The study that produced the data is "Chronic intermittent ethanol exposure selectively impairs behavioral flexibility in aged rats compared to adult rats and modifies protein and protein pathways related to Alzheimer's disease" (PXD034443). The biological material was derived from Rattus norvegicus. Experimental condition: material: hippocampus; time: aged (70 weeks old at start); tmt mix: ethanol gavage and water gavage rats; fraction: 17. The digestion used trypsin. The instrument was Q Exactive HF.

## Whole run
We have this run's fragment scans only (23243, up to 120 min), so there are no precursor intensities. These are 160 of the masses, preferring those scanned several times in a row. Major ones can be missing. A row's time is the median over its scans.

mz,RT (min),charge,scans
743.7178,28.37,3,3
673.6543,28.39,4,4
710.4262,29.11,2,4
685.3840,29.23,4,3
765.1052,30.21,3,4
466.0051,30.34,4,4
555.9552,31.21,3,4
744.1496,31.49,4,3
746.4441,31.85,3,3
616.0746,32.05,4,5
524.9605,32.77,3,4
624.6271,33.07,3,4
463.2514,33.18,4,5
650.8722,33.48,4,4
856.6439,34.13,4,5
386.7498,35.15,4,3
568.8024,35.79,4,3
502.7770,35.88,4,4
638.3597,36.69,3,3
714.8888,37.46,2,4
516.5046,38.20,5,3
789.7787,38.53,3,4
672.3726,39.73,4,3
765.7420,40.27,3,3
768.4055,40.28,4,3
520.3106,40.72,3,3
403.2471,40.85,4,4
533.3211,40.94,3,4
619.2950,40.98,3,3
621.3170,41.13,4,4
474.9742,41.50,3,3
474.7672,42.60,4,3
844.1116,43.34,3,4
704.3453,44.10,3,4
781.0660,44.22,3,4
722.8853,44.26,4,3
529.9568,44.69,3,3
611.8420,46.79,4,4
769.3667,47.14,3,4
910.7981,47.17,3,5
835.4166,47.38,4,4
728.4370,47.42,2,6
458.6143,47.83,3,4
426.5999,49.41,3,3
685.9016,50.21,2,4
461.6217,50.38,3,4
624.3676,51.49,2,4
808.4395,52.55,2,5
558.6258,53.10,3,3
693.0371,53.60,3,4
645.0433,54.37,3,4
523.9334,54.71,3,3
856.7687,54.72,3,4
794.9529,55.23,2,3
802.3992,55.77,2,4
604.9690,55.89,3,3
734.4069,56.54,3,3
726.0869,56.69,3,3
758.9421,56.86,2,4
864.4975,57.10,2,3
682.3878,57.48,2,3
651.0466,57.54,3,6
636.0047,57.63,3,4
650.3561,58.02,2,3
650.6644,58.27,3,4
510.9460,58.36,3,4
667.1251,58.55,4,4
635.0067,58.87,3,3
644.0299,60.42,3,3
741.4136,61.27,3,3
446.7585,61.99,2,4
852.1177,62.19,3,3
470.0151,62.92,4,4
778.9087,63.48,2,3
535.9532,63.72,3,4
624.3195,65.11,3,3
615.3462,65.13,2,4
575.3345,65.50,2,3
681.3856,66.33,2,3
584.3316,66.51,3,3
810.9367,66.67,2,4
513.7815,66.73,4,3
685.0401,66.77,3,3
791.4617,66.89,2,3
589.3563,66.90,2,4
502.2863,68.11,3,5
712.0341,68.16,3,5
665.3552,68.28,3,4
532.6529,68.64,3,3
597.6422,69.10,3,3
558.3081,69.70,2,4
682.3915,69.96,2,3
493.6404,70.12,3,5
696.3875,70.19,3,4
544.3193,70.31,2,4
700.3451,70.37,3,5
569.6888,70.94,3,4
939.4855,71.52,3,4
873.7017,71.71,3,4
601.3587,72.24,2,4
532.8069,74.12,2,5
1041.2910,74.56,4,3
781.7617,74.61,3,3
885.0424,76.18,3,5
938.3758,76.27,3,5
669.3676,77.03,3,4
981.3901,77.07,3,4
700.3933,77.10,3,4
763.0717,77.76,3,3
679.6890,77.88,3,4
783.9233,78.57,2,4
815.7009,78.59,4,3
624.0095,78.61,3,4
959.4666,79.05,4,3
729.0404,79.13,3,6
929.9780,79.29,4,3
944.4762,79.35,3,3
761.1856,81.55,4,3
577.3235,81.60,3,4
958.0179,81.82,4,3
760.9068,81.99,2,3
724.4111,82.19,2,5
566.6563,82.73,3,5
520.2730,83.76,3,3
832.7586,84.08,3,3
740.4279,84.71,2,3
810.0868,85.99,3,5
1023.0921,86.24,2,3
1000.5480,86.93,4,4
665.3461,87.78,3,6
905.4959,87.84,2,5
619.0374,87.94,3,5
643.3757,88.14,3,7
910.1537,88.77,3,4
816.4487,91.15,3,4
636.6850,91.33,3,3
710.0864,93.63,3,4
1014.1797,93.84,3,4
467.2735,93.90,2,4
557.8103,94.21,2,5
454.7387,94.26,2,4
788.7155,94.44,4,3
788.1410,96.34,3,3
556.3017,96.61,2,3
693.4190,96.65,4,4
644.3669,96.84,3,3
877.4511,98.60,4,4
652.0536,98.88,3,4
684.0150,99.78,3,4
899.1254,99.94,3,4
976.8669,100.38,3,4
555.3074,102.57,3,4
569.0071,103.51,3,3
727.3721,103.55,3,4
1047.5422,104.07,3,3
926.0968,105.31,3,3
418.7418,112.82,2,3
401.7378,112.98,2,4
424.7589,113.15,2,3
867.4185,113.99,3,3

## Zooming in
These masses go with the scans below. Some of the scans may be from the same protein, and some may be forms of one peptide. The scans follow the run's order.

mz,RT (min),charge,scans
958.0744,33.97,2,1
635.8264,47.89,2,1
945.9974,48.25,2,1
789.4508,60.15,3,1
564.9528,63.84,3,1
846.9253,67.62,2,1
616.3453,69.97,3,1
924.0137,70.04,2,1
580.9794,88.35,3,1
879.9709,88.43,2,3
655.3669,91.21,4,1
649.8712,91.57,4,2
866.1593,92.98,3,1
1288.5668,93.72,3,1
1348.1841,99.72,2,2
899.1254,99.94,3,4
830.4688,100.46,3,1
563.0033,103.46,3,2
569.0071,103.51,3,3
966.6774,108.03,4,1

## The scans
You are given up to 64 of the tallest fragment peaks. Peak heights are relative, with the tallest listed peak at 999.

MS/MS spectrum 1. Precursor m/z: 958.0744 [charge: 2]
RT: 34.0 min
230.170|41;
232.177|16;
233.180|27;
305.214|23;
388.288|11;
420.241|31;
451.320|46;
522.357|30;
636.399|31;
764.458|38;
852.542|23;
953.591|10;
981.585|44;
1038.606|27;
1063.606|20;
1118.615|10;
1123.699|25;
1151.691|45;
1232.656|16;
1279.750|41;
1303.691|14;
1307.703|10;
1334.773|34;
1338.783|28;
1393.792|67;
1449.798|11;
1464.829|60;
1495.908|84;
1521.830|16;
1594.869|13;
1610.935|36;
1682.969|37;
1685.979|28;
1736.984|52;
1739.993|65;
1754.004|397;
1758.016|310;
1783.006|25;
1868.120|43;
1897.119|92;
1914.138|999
What each peak is: 451.320: y1 | 522.357: y2 | 636.399: y3 | 764.458: y4 | 1063.606: y7 | 1495.908: y8 | 420.241: b1 | 852.542: b2 | 981.585: b3 | 1038.606: b4 | 1151.691: b5 | 1279.750: b6 | 1393.792: b7 | 1464.829: b8 | 953.591: a3 | 1123.699: a5 | 305.214: cleaved tag
Sequence: [TMTpro]-DK[TMTpro]EGIQNAK[TMTpro]
Confidence: very strong, 99%
Protein: Hexokinase-1 (Hk1, P05708)

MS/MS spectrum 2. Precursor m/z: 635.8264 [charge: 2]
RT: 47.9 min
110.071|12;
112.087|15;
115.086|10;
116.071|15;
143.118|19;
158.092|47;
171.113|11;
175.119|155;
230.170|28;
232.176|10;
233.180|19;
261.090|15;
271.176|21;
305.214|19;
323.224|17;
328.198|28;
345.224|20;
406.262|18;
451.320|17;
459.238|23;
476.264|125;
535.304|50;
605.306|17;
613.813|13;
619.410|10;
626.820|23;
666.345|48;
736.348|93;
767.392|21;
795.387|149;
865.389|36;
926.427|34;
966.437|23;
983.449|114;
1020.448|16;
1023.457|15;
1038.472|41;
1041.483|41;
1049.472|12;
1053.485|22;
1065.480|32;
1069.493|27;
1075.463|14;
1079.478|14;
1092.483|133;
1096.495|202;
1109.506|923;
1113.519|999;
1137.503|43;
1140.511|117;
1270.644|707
What each peak is: 175.119: y1 | 345.224: y3 | 476.264: y4 | 605.306: y5 | 736.348: y6 | 865.389: y7 | 406.262: b1 | 535.304: b2 | 666.345: b3 | 795.387: b4 | 926.427: b5 | 983.449: b6 | 158.092: y1-NH3 | 271.176: y2-NH3 | 328.198: y3-NH3 | 459.238: y4-NH3 | 767.392: a4 | 626.820: prec-H2O^2 | 1270.644: prec | 112.087: imm(R-NH3) | 305.214: cleaved tag
Sequence: [TMTpro]-TEMEMGLR
Confidence: very strong, 99%
Protein: Hexokinase-1 (Hk1, P05708)

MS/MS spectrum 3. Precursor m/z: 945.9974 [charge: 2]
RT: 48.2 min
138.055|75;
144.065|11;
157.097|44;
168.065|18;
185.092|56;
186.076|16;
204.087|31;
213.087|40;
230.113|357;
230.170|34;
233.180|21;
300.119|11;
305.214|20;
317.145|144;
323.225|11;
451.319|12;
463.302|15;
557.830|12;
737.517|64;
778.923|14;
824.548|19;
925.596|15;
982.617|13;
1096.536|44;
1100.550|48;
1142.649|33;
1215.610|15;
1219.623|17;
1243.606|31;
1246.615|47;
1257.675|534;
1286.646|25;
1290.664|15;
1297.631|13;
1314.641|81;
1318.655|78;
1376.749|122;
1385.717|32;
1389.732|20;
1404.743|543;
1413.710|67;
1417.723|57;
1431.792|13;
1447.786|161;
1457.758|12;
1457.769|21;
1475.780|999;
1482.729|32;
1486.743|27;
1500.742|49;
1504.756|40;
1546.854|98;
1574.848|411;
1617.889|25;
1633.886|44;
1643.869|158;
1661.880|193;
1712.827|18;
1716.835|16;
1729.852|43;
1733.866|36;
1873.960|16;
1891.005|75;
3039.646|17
What each peak is: 230.113: y2 | 317.145: y3 | 737.517: b1 | 824.548: b2 | 925.596: b3 | 982.617: b4 | 1142.649: b5 | 1257.675: b6 | 1404.743: b7 | 1475.780: b8 | 1574.848: b9 | 1661.880: b10 | 213.087: y2-NH3 | 300.119: y3-NH3 | 1457.769: b8-H2O | 778.923: b9-H2O^2 | 1643.869: b10-H2O | 1376.749: a7 | 1447.786: a8 | 1546.854: a9 | 1633.886: a10 | 157.097: int(SP-CO) | 185.092: int(SP) | 305.214: cleaved tag
Sequence: [TMTpro]-K[TMTpro]STGC[Carbamidomethyl]DFAVSPN
Confidence: very strong, 99%
Protein: Succinyl-CoA:3-ketoacid coenzyme A transferase 1, mitochondrial (Oxct1, B2GV06)

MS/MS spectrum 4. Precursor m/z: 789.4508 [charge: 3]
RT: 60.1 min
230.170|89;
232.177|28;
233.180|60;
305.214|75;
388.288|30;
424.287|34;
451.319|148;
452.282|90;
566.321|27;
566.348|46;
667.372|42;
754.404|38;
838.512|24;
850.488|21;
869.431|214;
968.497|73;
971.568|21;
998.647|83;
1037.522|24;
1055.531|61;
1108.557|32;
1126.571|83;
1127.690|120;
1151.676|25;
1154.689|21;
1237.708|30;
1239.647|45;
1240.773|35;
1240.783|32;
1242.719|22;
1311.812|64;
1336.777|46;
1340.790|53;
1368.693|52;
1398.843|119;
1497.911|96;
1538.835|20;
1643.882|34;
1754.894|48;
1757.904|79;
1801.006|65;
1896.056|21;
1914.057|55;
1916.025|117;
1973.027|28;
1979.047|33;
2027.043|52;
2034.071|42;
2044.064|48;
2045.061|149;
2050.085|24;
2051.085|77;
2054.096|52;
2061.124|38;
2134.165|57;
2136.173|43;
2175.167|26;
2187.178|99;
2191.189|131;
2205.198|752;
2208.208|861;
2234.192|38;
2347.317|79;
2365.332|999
What each peak is: 451.319: y1 | 566.348: y2 | 998.647: y3 | 1127.690: y4 | 1240.773: y5 | 1311.812: y6 | 1398.843: y7 | 1497.911: y8 | 850.488: y10^2 | 452.282: b1 | 566.321: b2 | 667.372: b3 | 754.404: b4 | 869.431: b5 | 968.497: b6 | 1055.531: b7 | 1126.571: b8 | 1239.647: b9 | 1368.693: b10 | 1801.006: b11 | 1916.025: b12 | 1037.522: b7-H2O | 1108.557: b8-H2O | 424.287: a1 | 305.214: cleaved tag
Sequence: [TMTpro]-FNTSDVSAIEK[TMTpro]DK[TMTpro]
Confidence: very strong, 99%
Protein: Hexokinase-1 (Hk1, P05708)

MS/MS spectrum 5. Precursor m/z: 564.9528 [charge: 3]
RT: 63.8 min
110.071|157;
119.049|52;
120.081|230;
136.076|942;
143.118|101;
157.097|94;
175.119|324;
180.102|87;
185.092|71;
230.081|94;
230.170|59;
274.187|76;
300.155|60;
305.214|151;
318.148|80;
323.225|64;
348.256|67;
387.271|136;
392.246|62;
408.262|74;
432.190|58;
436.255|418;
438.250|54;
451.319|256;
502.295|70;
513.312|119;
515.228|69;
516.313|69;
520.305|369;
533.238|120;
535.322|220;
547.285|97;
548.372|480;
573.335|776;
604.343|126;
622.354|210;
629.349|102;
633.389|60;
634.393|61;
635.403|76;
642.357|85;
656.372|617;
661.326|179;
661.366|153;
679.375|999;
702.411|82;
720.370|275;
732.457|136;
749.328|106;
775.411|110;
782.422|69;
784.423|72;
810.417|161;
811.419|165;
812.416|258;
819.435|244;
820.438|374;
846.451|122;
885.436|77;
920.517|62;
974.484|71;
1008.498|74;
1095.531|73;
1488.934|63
What each peak is: 175.119: y1 | 274.187: y2 | 387.271: y3 | 516.313: y4 | 573.335: y5 | 720.370: y6 | 436.255: b1 | 535.322: b2 | 622.354: b3 | 679.375: b4 | 810.417: b5 | 656.372: y6-CH4SO | 819.435: y7-CH4SO | 604.343: b3-H2O | 661.366: b4-H2O | 408.262: a1 | 782.422: a5 | 300.155: int(GEL) | 136.076: imm(Y) | 305.214: cleaved tag | 811.419: b5 isotope
Sequence: [TMTpro]-MVSGMYM[Oxidation]GELVR
Confidence: very strong, 99%
Protein: Hexokinase-1 (Hk1, P05708)

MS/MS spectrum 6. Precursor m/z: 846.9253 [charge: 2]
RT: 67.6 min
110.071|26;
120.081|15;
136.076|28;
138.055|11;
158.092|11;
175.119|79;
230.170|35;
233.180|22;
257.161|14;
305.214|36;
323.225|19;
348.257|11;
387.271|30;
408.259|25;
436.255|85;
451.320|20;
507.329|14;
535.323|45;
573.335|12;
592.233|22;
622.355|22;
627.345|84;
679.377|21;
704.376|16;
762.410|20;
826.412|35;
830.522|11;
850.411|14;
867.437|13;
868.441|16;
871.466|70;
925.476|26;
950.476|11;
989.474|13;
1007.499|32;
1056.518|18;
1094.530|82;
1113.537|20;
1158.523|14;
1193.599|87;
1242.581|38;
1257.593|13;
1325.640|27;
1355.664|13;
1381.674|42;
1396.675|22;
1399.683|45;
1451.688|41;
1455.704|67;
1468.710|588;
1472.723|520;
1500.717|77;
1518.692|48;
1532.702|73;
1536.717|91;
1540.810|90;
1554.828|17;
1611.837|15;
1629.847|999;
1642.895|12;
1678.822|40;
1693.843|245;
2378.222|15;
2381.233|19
The same neutral mass as scan 5, in a different charge state, but 4 min later. A modification may sit on another residue here, which would move the fragments between the two sites. Recurring here: scan 5's b1, b2, b3, b4, y1, y3 and y5.
What each peak is: 175.119: y1 | 387.271: y3 | 573.335: y5 | 704.376: y6 | 867.437: y7 | 1158.523: y10 | 1257.593: y11 | 436.255: b1 | 535.323: b2 | 622.355: b3 | 679.377: b4 | 826.412: b5 | 989.474: b6 | 158.092: y1-NH3 | 257.161: y2-NH3 | 850.411: y7-NH3 | 950.476: y8-CH4SO | 1007.499: y9-CH4SO | 1094.530: y10-CH4SO | 1193.599: y11-CH4SO | 762.410: b5-CH4SO | 925.476: b6-CH4SO | 1056.518: b7-CH4SO | 1113.537: b8-CH4SO | 1242.581: b9-CH4SO | 1355.664: b10-CH4SO | 1500.717: b11-H2O | 408.259: a1 | 507.329: a2 | 136.076: imm(Y) | 305.214: cleaved tag
Sequence: [TMTpro]-MVSGM[Oxidation]YMGELVR
Confidence: strong, 90%
Protein: Hexokinase-1 (Hk1, P05708)

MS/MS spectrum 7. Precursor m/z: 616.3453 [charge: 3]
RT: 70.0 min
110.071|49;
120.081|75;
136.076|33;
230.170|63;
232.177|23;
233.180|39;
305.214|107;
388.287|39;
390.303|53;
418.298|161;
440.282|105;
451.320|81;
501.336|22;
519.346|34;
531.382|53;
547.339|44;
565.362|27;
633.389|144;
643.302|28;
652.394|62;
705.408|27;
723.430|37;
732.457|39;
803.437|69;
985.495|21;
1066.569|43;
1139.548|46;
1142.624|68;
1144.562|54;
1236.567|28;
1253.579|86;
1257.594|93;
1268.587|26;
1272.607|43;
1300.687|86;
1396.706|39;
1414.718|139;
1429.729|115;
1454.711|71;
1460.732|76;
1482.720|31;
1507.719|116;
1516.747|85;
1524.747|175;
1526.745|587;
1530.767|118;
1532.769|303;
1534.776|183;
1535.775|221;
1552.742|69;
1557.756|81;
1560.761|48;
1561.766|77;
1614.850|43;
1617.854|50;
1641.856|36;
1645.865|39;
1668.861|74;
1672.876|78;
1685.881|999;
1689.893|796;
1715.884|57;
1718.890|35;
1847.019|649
What each peak is: 451.320: y1 | 1142.624: y7 | 1300.687: y9 | 1429.729: y10 | 418.298: b1 | 547.339: b2 | 705.408: b4 | 1066.569: b7 | 1396.706: b10 | 390.303: a1 | 519.346: a2 | 1847.019: prec | 305.214: cleaved tag
Sequence: [TMTpro]-IEGTPLEAMQK[TMTpro] with a sodium ion in place of a proton (+21.982 Da) (unlocalised)
Confidence: very weak, 25%
Protein: NADH dehydrogenase [ubiquinone] 1 beta subcomplex subunit 3 (Ndufb3, A0A8I5Y9A4), if the peptide is right

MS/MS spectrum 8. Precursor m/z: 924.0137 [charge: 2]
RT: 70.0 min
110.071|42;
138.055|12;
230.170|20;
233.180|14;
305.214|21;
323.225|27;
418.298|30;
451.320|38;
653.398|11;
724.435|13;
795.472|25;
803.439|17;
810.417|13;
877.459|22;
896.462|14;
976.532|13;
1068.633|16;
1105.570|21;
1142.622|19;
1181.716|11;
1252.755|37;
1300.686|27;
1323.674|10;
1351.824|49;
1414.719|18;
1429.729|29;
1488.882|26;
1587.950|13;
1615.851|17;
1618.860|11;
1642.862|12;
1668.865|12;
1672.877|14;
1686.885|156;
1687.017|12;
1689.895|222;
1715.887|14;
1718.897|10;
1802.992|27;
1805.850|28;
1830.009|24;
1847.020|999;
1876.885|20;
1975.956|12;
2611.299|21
What each peak is: 451.320: y1 | 1142.622: y7 | 1300.686: y9 | 1429.729: y10 | 418.298: b1 | 1847.020: prec | 305.214: cleaved tag
Sequence: [TMTpro]-IEGTPLEAMQK[TMTpro], carrying a sodium ion in place of a proton (+21.982 Da) at an undetermined site
Confidence: weak, 40%
Protein: NADH dehydrogenase [ubiquinone] 1 beta subcomplex subunit 3 (Ndufb3, A0A8I5Y9A4), if the peptide is right

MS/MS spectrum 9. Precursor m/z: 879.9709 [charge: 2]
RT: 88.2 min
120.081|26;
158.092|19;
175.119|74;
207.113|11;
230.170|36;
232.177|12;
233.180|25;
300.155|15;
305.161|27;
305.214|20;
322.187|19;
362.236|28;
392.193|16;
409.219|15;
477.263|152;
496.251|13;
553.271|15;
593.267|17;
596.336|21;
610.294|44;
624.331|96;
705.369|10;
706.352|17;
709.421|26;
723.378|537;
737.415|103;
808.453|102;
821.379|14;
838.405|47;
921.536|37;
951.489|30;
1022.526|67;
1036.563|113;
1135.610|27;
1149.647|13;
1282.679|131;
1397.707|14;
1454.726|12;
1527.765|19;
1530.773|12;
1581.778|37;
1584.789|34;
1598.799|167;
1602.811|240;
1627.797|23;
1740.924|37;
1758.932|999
What each peak is: 175.119: y1 | 322.187: y2 | 409.219: y3 | 496.251: y4 | 553.271: y5 | 610.294: y6 | 723.378: y7 | 838.405: y8 | 951.489: y9 | 1022.526: y10 | 1135.610: y11 | 1282.679: y12 | 1397.707: y13 | 362.236: b1 | 477.263: b2 | 624.331: b3 | 737.415: b4 | 808.453: b5 | 921.536: b6 | 1036.563: b7 | 1149.647: b8 | 158.092: y1-NH3 | 305.161: y2-NH3 | 392.193: y3-NH3 | 593.267: y6-NH3 | 705.369: y7-H2O | 706.352: y7-NH3 | 821.379: y8-NH3 | 596.336: a3 | 709.421: a4 | 1758.932: prec | 300.155: int(ALD) | 120.081: imm(F) | 305.214: cleaved tag
Sequence: [TMTpro]-GDFIALDLGGSSFR
Confidence: very strong, 99%
Protein: Hexokinase-1 (Hk1, P05708)

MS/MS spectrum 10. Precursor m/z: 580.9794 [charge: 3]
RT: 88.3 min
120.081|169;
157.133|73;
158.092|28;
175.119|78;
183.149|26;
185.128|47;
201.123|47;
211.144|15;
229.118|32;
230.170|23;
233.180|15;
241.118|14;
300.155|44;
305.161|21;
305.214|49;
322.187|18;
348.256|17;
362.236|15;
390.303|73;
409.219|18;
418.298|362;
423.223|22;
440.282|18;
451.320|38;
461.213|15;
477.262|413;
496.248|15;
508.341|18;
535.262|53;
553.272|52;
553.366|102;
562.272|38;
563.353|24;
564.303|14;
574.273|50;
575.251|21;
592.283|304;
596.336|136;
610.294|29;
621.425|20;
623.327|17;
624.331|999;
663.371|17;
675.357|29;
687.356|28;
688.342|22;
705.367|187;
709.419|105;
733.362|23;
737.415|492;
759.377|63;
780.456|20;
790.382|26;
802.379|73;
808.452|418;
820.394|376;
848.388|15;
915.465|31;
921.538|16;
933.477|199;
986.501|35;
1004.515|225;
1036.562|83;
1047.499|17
Against scan 9, this peptide measures about 18.01 Da lighter. Shared peaks include that scan's b3, b4, b5, b6, b7, y1, y2 and y3. Moved by the same mass: that scan's y5 to 535.262, y6 to 592.283, y7 to 705.367, y8 to 820.394, y9 to 933.477.
What each peak is: 175.119: y1 | 322.187: y2 | 409.219: y3 | 535.262: y5 | 592.283: y6 | 705.367: y7 | 820.394: y8 | 933.477: y9 | 1004.515: y10 | 362.236: b1 | 477.262: b2 | 624.331: b3 | 737.415: b4 | 808.452: b5 | 921.538: b6 | 1036.562: b7 | 158.092: y1-NH3 | 305.161: y2-NH3 | 461.213: y4-NH3 | 574.273: y6-H2O | 575.251: y6-NH3 | 687.356: y7-H2O | 688.342: y7-NH3 | 802.379: y8-H2O | 915.465: y9-H2O | 986.501: y10-H2O | 596.336: a3 | 709.419: a4 | 780.456: a5 | 157.133: int(IA-CO) | 185.128: int(IA) | 201.123: int(LD-CO) | 229.118: int(LD) | 300.155: int(ALD) | 120.081: imm(F) | 305.214: cleaved tag
Sequence: [TMTpro]-GDFIALDLGGS[Dehydrated]SFR
Confidence: moderate, 75%
Protein: Hexokinase-1 (Hk1, P05708), if the peptide is right

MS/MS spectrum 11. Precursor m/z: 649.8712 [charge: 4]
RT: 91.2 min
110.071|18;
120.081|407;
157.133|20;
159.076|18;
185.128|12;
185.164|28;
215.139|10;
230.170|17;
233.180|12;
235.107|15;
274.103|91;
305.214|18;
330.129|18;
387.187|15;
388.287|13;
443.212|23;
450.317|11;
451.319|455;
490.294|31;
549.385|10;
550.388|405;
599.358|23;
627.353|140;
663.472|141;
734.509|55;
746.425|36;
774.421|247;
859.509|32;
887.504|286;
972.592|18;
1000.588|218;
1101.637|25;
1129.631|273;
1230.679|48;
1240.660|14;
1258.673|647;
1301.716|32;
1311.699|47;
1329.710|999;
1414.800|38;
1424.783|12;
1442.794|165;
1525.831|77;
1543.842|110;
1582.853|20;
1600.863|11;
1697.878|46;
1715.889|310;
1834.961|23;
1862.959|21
What each peak is: 451.319: y1 | 550.388: y2 | 663.472: y3 | 734.509: y4 | 490.294: b2 | 627.353: b3 | 774.421: b4 | 887.504: b5 | 1000.588: b6 | 1129.631: b7 | 1258.673: b8 | 1329.710: b9 | 1442.794: b10 | 1543.842: b11 | 1600.863: b12 | 1715.889: b13 | 1862.959: b14 | 1240.660: b8-H2O | 1311.699: b9-H2O | 1424.783: b10-H2O | 1525.831: b11-H2O | 1582.853: b12-H2O | 1697.878: b13-H2O | 599.358: a3 | 746.425: a4 | 859.509: a5 | 972.592: a6 | 1101.637: a7 | 1230.679: a8 | 1301.716: a9 | 1414.800: a10 | 1834.961: a14 | 157.133: int(AI-CO) | 159.076: int(TG) | 185.128: int(AI) | 215.139: int(IT) | 274.103: int(TGD) | 330.129: int(EEA) | 387.187: int(ITGD) | 443.212: int(LEEA) | 110.071: imm(H) | 120.081: imm(F) | 305.214: cleaved tag
Sequence: [TMTpro]-GQHFILEEAITGDFALVK[TMTpro]
Confidence: very strong, 99%
Protein: Succinyl-CoA:3-ketoacid coenzyme A transferase 1, mitochondrial (Oxct1, B2GV06)

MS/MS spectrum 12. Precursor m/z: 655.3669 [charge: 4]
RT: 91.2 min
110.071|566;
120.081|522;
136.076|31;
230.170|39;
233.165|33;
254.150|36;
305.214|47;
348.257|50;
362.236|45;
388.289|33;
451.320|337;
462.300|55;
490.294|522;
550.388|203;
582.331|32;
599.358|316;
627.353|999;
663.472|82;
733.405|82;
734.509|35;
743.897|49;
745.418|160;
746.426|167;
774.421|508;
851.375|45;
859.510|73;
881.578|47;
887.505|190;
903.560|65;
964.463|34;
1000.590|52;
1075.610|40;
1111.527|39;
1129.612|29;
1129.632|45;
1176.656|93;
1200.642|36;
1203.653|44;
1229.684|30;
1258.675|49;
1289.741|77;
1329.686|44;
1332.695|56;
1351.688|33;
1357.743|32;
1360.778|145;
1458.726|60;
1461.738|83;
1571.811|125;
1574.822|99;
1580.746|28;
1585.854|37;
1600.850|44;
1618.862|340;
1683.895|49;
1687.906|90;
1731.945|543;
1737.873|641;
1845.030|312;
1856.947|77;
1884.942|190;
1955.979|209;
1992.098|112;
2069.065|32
Compared with scan 11, the neutral mass is about 21.98 Da heavier. Shared peaks include scan 11's b5, b6, b7, b8, y1, y2, y3 and y4. Shifted by that mass: that scan's b13 to 1737.873, b14 to 1884.942.
What each peak is: 451.320: y1 | 550.388: y2 | 663.472: y3 | 734.509: y4 | 881.578: y5 | 1075.610: y7 | 1176.656: y8 | 1289.741: y9 | 1360.778: y10 | 745.418: y11^2 | 1618.862: y12 | 1731.945: y13 | 1845.030: y14 | 1992.098: y15 | 362.236: b1 | 490.294: b2 | 627.353: b3 | 774.421: b4 | 887.505: b5 | 1000.590: b6 | 1129.632: b7 | 1258.675: b8 | 1737.873: b13 | 1884.942: b14 | 1955.979: b15 | 2069.065: b16 | 462.300: a2 | 599.358: a3 | 746.426: a4 | 859.510: a5 | 1856.947: a14 | 110.071: imm(H) | 120.081: imm(F) | 305.214: cleaved tag
Sequence: [TMTpro]-GQHFILEEAITGDFALVK[TMTpro] and a sodium ion in place of a proton (+21.982 Da), position not fixed by the fragments
Confidence: strong, 90%
Protein: Succinyl-CoA:3-ketoacid coenzyme A transferase 1, mitochondrial (Oxct1, B2GV06)

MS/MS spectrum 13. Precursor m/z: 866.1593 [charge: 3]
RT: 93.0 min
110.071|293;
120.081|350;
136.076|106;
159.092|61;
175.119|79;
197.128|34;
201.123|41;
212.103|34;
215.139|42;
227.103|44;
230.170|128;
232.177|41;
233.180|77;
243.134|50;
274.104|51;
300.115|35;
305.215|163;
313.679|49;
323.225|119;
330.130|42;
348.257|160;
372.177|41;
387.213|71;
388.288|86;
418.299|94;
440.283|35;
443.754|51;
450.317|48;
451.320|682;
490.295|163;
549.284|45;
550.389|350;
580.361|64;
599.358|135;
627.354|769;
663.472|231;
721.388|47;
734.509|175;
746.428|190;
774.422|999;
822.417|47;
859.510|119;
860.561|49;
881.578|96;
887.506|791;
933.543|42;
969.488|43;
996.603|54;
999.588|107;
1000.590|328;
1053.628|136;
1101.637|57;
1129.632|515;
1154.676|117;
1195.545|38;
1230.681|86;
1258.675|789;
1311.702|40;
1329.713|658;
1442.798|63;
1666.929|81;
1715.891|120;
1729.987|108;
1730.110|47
The same neutral mass as scan 11, at another charge, but 2 min later. Shared peaks include scan 11's b8, b9, b10, b13, y1, y2, y3 and y4.
What each peak is: 451.320: y1 | 550.389: y2 | 663.472: y3 | 734.509: y4 | 881.578: y5 | 996.603: y6 | 1053.628: y7 | 1154.676: y8 | 490.295: b2 | 627.354: b3 | 774.422: b4 | 887.506: b5 | 1000.590: b6 | 1129.632: b7 | 1258.675: b8 | 1329.713: b9 | 1442.798: b10 | 1715.891: b13 | 1311.702: b9-H2O | 599.358: a3 | 746.428: a4 | 859.510: a5 | 1101.637: a7 | 1230.681: a8 | 197.128: int(IT-H2O) | 215.139: int(IT) | 243.134: int(LE) | 274.104: int(TGD) | 330.130: int(EEA) | 372.177: int(LEE) | 110.071: imm(H) | 120.081: imm(F) | 305.215: cleaved tag
Sequence: [TMTpro]-GQHFILEEAITGDFALVK[TMTpro]
Confidence: very strong, 99%
Protein: Succinyl-CoA:3-ketoacid coenzyme A transferase 1, mitochondrial (Oxct1, B2GV06)

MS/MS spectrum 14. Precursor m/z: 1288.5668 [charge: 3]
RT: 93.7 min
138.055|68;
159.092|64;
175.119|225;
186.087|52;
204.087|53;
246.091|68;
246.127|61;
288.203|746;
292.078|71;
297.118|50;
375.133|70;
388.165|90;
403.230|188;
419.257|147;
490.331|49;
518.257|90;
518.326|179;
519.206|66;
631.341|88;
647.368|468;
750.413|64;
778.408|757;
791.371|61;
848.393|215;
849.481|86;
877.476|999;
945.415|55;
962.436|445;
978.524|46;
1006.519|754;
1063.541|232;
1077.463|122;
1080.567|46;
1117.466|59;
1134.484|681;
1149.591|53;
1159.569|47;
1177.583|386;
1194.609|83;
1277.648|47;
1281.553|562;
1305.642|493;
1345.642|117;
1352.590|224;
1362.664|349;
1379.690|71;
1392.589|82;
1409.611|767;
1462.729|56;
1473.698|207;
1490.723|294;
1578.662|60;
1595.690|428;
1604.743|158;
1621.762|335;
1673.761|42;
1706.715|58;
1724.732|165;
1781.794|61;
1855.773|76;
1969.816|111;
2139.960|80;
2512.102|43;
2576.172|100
What each peak is: 175.119: y1 | 288.203: y2 | 403.230: y3 | 518.257: y4 | 631.341: y5 | 791.371: y6 | 848.393: y7 | 962.436: y8 | 1077.463: y9 | 1134.484: y10 | 1281.553: y11 | 1352.590: y12 | 1409.611: y13 | 1595.690: y14 | 1724.732: y15 | 1855.773: y16 | 1969.816: y17 | 419.257: b1 | 518.326: b2 | 647.368: b3 | 778.408: b4 | 877.476: b5 | 1006.519: b6 | 1063.541: b7 | 1177.583: b8 | 1305.642: b9 | 1362.664: b10 | 1490.723: b11 | 1621.762: b12 | 1781.794: b13 | 2139.960: b16 | 2512.102: b19 | 945.415: y8-NH3 | 1117.466: y10-NH3 | 1392.589: y13-NH3 | 1578.662: y14-NH3 | 1706.715: y15-H2O | 1159.569: b8-H2O | 1345.642: b10-NH3 | 1473.698: b11-NH3 | 1604.743: b12-NH3 | 490.331: a2 | 750.413: a4 | 849.481: a5 | 978.524: a6 | 1149.591: a8 | 1277.648: a9 | 1462.729: a11 | 186.087: int(QG) | 246.091: int(NM) | 292.078: int(MC[Carbamidomethyl]) | 375.133: int(NME) | 388.165: int(C[Carbamidomethyl]IN) | 519.206: int(MC[Carbamidomethyl]IN) | 159.092: imm(W)
Sequence: [TMTpro]-NVEMVEGNQGQMC[Carbamidomethyl]INMEWGAFGDNGC[Carbamidomethyl]LDDIR
Confidence: very strong, 99%
Protein: Hexokinase-1 (Hk1, P05708)

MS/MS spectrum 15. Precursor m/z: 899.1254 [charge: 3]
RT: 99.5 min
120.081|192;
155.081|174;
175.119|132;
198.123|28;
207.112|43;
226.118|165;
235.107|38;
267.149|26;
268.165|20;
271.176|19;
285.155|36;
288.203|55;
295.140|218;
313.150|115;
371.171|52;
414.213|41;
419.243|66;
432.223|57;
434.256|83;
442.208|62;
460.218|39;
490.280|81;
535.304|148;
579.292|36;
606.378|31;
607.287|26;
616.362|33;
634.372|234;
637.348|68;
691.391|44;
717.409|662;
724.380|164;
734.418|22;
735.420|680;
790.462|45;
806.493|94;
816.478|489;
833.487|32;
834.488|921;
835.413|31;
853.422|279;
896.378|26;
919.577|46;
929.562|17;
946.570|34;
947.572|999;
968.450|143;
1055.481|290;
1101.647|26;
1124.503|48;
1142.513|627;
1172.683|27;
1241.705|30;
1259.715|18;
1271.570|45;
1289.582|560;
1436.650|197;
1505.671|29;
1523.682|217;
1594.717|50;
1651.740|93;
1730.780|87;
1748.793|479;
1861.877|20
What each peak is: 175.119: y1 | 288.203: y2 | 419.243: y3 | 490.280: y4 | 637.348: y5 | 724.380: y6 | 853.422: y7 | 968.450: y8 | 1055.481: y9 | 1142.513: y10 | 1289.582: y11 | 1436.650: y12 | 1523.682: y13 | 1594.717: y14 | 1651.740: y15 | 1748.793: y16 | 1861.877: y17 | 434.256: b1 | 535.304: b2 | 634.372: b3 | 735.420: b4 | 834.488: b5 | 947.572: b6 | 1101.647: b8 | 1172.683: b9 | 1259.715: b10 | 271.176: y2-NH3 | 835.413: y7-H2O | 1124.503: y10-H2O | 1271.570: y11-H2O | 1505.671: y13-H2O | 1730.780: y16-H2O | 616.362: b3-H2O | 717.409: b4-H2O | 816.478: b5-H2O | 929.562: b6-H2O | 1241.705: b10-H2O | 606.378: a3 | 806.493: a5 | 919.577: a6 | 155.081: int(PG) | 207.112: int(SF-CO) | 226.118: int(PGA) | 235.107: int(SF) | 268.165: int(LPG) | 313.150: int(PGAS) | 460.218: int(PGASF) | 607.287: int(PGASFF) | 120.081: imm(F)
Sequence: [TMTpro]-ETVTVLPGASFFSSDESFAMIR
Confidence: very strong, 99%
Protein: Succinyl-CoA:3-ketoacid coenzyme A transferase 1, mitochondrial (Oxct1, B2GV06)

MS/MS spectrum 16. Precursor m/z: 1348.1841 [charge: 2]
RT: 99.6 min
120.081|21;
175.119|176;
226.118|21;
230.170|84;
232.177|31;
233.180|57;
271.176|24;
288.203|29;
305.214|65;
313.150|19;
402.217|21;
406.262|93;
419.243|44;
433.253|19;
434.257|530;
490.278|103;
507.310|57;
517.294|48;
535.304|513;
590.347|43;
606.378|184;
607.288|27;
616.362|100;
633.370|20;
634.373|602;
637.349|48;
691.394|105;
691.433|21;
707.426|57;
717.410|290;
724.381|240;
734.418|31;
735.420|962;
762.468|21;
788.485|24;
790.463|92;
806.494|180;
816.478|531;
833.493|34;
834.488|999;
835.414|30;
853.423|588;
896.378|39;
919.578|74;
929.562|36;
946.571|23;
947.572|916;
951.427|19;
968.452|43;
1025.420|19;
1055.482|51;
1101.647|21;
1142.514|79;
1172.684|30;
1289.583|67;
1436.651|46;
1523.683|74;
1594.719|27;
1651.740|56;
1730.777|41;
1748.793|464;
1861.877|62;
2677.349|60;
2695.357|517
Same neutral mass as scan 15, at another charge and at about the same time. The peaks in common include that scan's y10, y11, y12, y13, y14, y15, y16 and y17.
What each peak is: 175.119: y1 | 288.203: y2 | 419.243: y3 | 490.278: y4 | 637.349: y5 | 724.381: y6 | 853.423: y7 | 968.452: y8 | 1055.482: y9 | 1142.514: y10 | 1289.583: y11 | 1436.651: y12 | 1523.683: y13 | 1594.719: y14 | 1651.740: y15 | 1748.793: y16 | 1861.877: y17 | 434.257: b1 | 535.304: b2 | 634.373: b3 | 735.420: b4 | 834.488: b5 | 947.572: b6 | 1101.647: b8 | 1172.684: b9 | 271.176: y2-NH3 | 402.217: y3-NH3 | 835.414: y7-H2O | 951.427: y8-NH3 | 1730.777: y16-H2O | 517.294: b2-H2O | 616.362: b3-H2O | 717.410: b4-H2O | 816.478: b5-H2O | 929.562: b6-H2O | 406.262: a1 | 507.310: a2 | 606.378: a3 | 707.426: a4 | 806.494: a5 | 919.578: a6 | 2695.357: prec | 226.118: int(PGA) | 313.150: int(PGAS) | 607.288: int(PGASFF) | 120.081: imm(F) | 305.214: cleaved tag
Sequence: [TMTpro]-ETVTVLPGASFFSSDESFAMIR
Confidence: very strong, 99%
Protein: Succinyl-CoA:3-ketoacid coenzyme A transferase 1, mitochondrial (Oxct1, B2GV06)

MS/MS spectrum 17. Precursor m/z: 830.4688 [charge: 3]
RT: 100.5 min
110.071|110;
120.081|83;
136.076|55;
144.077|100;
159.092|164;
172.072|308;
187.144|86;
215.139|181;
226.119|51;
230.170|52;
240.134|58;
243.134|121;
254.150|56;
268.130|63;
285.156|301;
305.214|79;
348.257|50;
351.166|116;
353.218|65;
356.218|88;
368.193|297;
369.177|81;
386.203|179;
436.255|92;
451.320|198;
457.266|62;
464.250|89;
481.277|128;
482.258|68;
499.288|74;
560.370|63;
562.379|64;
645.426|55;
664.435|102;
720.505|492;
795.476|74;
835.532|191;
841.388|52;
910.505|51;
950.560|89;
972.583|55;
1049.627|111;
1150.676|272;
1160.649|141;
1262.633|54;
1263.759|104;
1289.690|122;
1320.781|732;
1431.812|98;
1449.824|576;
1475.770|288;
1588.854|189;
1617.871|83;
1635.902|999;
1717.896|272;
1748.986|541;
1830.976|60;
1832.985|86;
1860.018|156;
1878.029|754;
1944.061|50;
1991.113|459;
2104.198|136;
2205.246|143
What each peak is: 451.320: y1 | 720.505: y3 | 835.532: y4 | 950.560: y5 | 1049.627: y6 | 1150.676: y7 | 1263.759: y8 | 1320.781: y9 | 1449.824: y10 | 1635.902: y11 | 1748.986: y12 | 1878.029: y13 | 1991.113: y14 | 2104.198: y15 | 2205.246: y16 | 172.072: b2 | 285.156: b3 | 386.203: b4 | 499.288: b5 | 1431.812: y10-H2O | 1860.018: y13-H2O | 268.130: b3-NH3 | 368.193: b4-H2O | 369.177: b4-NH3 | 481.277: b5-H2O | 482.258: b5-NH3 | 144.077: a2 | 187.144: int(LT-CO) | 215.139: int(LT) | 243.134: int(IE) | 356.218: int(LIE) | 457.266: int(TLIE) | 159.092: imm(W) | 305.214: cleaved tag
Sequence: NGLTLIELWEGLTVDDIRK[TMTpro]
Confidence: very strong, 99%
Protein: Succinyl-CoA:3-ketoacid coenzyme A transferase 1, mitochondrial (Oxct1, B2GV06)

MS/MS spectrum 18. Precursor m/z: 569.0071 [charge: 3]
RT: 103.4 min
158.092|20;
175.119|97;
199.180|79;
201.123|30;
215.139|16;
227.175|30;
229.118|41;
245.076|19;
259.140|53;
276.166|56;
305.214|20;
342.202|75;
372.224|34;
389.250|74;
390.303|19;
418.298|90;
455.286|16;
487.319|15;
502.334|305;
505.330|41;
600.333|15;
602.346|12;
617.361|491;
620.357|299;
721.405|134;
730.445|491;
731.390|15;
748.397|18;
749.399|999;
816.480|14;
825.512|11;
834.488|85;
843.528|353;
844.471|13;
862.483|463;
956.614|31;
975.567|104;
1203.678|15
What each peak is: 175.119: y1 | 276.166: y2 | 389.250: y3 | 502.334: y4 | 617.361: y5 | 730.445: y6 | 843.528: y7 | 956.614: y8 | 418.298: b1 | 505.330: b2 | 620.357: b3 | 749.399: b4 | 862.483: b5 | 975.567: b6 | 1203.678: b8 | 158.092: y1-NH3 | 259.140: y2-NH3 | 372.224: y3-NH3 | 600.333: y5-NH3 | 825.512: y7-H2O | 487.319: b2-H2O | 602.346: b3-H2O | 731.390: b4-H2O | 844.471: b5-H2O | 390.303: a1 | 721.405: a4 | 834.488: a5 | 199.180: int(IL-CO) | 201.123: int(ID-CO) | 215.139: int(LT) | 227.175: int(IL) | 229.118: int(ID) | 245.076: int(DE) | 342.202: int(LID) | 455.286: int(ILID) | 305.214: cleaved tag
Sequence: [TMTpro]-LSDEILIDILTR
Confidence: very strong, 99%
Protein: Hexokinase-1 (Hk1, P05708)

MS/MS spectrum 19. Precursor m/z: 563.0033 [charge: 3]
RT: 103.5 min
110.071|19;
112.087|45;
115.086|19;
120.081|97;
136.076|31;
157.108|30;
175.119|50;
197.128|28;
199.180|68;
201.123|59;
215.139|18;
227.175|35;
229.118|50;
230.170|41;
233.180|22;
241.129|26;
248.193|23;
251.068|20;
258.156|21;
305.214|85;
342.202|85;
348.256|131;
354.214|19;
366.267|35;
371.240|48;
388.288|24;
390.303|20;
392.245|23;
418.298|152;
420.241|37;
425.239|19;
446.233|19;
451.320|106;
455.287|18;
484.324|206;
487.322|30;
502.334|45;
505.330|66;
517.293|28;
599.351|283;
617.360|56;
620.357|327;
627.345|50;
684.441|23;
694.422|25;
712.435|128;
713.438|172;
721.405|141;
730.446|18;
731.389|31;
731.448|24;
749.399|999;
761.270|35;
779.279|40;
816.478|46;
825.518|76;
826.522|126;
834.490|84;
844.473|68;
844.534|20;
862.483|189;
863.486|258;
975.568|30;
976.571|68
What each peak is: none
Sequence: unknown

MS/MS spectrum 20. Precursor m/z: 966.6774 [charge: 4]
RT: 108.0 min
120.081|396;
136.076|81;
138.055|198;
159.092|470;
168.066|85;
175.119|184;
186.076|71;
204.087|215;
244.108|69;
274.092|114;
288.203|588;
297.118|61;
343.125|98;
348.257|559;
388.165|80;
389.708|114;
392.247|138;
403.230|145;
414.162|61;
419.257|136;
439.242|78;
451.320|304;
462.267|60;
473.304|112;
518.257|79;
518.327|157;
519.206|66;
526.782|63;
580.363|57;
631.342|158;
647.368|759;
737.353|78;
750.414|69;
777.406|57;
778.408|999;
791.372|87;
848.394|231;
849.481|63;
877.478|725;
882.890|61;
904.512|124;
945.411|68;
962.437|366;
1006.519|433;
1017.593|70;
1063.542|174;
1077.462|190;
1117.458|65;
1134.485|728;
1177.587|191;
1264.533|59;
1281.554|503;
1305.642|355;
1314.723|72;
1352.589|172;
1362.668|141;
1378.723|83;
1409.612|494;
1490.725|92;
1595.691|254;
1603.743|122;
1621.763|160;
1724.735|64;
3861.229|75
The same neutral mass as scan 14, in a different charge state, but 14 min later. Recurring here: that scan's y8, y9, y10, y11, y12, y13, y14 and y15.
What each peak is: 175.119: y1 | 288.203: y2 | 403.230: y3 | 518.257: y4 | 631.342: y5 | 791.372: y6 | 848.394: y7 | 962.437: y8 | 1077.462: y9 | 1134.485: y10 | 1281.554: y11 | 1352.589: y12 | 1409.612: y13 | 1595.691: y14 | 1724.735: y15 | 419.257: b1 | 518.327: b2 | 647.368: b3 | 778.408: b4 | 877.478: b5 | 1006.519: b6 | 1063.542: b7 | 1177.587: b8 | 1305.642: b9 | 1362.668: b10 | 1490.725: b11 | 1621.763: b12 | 945.411: y8-NH3 | 1117.458: y10-NH3 | 1264.533: y11-NH3 | 1603.743: b12-H2O | 750.414: a4 | 849.481: a5 | 244.108: int(WG) | 388.165: int(C[Carbamidomethyl]IN) | 519.206: int(MC[Carbamidomethyl]IN) | 120.081: imm(F) | 159.092: imm(W)
Sequence: [TMTpro]-NVEMVEGNQGQMC[Carbamidomethyl]INMEWGAFGDNGC[Carbamidomethyl]LDDIR
Confidence: very strong, 99%
Protein: Hexokinase-1 (Hk1, P05708)

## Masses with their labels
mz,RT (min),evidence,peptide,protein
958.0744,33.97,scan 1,[TMTpro]-DK[TMTpro]EGIQNAK[TMTpro],Hk1
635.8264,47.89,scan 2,[TMTpro]-TEMEMGLR,Hk1
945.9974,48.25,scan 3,[TMTpro]-K[TMTpro]STGC[Carbamidomethyl]DFAVSPN,Oxct1
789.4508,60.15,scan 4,[TMTpro]-FNTSDVSAIEK[TMTpro]DK[TMTpro],Hk1
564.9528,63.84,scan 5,[TMTpro]-MVSGMYM[Oxidation]GELVR,Hk1
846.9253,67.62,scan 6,[TMTpro]-MVSGM[Oxidation]YMGELVR,Hk1
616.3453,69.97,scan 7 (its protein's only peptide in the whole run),[TMTpro]-IEGTPLEAMQK[TMTpro] with a sodium ion in place of a proton (+21.982 Da); the site is not settled (only a guess),"Ndufb3, if the peptide is right (rests on one peptide)"
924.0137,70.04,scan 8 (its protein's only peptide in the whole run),[TMTpro]-IEGTPLEAMQK[TMTpro] with a sodium ion in place of a proton (+21.982 Da) (unlocalised) (only a guess),"Ndufb3, if the peptide is right (rests on one peptide)"
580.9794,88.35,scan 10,[TMTpro]-GDFIALDLGGS[Dehydrated]SFR (uncertain),"Hk1, if the peptide is right"
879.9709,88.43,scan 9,[TMTpro]-GDFIALDLGGSSFR,Hk1
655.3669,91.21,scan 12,"[TMTpro]-GQHFILEEAITGDFALVK[TMTpro] plus a sodium ion in place of a proton (+21.982 Da), site not determined",Oxct1
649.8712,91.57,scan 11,[TMTpro]-GQHFILEEAITGDFALVK[TMTpro],Oxct1
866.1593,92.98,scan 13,[TMTpro]-GQHFILEEAITGDFALVK[TMTpro],Oxct1
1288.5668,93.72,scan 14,[TMTpro]-NVEMVEGNQGQMC[Carbamidomethyl]INMEWGAFGDNGC[Carbamidomethyl]LDDIR,Hk1
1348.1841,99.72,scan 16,[TMTpro]-ETVTVLPGASFFSSDESFAMIR,Oxct1
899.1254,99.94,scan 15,[TMTpro]-ETVTVLPGASFFSSDESFAMIR,Oxct1
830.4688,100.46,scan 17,NGLTLIELWEGLTVDDIRK[TMTpro],Oxct1
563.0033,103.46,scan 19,unknown,-
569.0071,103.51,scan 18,[TMTpro]-LSDEILIDILTR,Hk1
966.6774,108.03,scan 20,[TMTpro]-NVEMVEGNQGQMC[Carbamidomethyl]INMEWGAFGDNGC[Carbamidomethyl]LDDIR,Hk1

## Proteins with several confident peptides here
- Scans 1, 2, 4, 5, 6, 9, 14, 18 and 20: 7 peptides of Hexokinase-1 (Hk1, P05708). These scans cover residues 31-42, 78-91, 296-307, 334-353, 493-500 and 692-722 of its 918 residues. Scan 10 may belong here too.
- Scans 3, 11, 12, 13, 15, 16 and 17: 4 peptides of Succinyl-CoA:3-ketoacid coenzyme A transferase 1, mitochondrial (Oxct1, B2GV06). These scans cover residues 194-211, 369-390 and 482-511 of its 520 residues.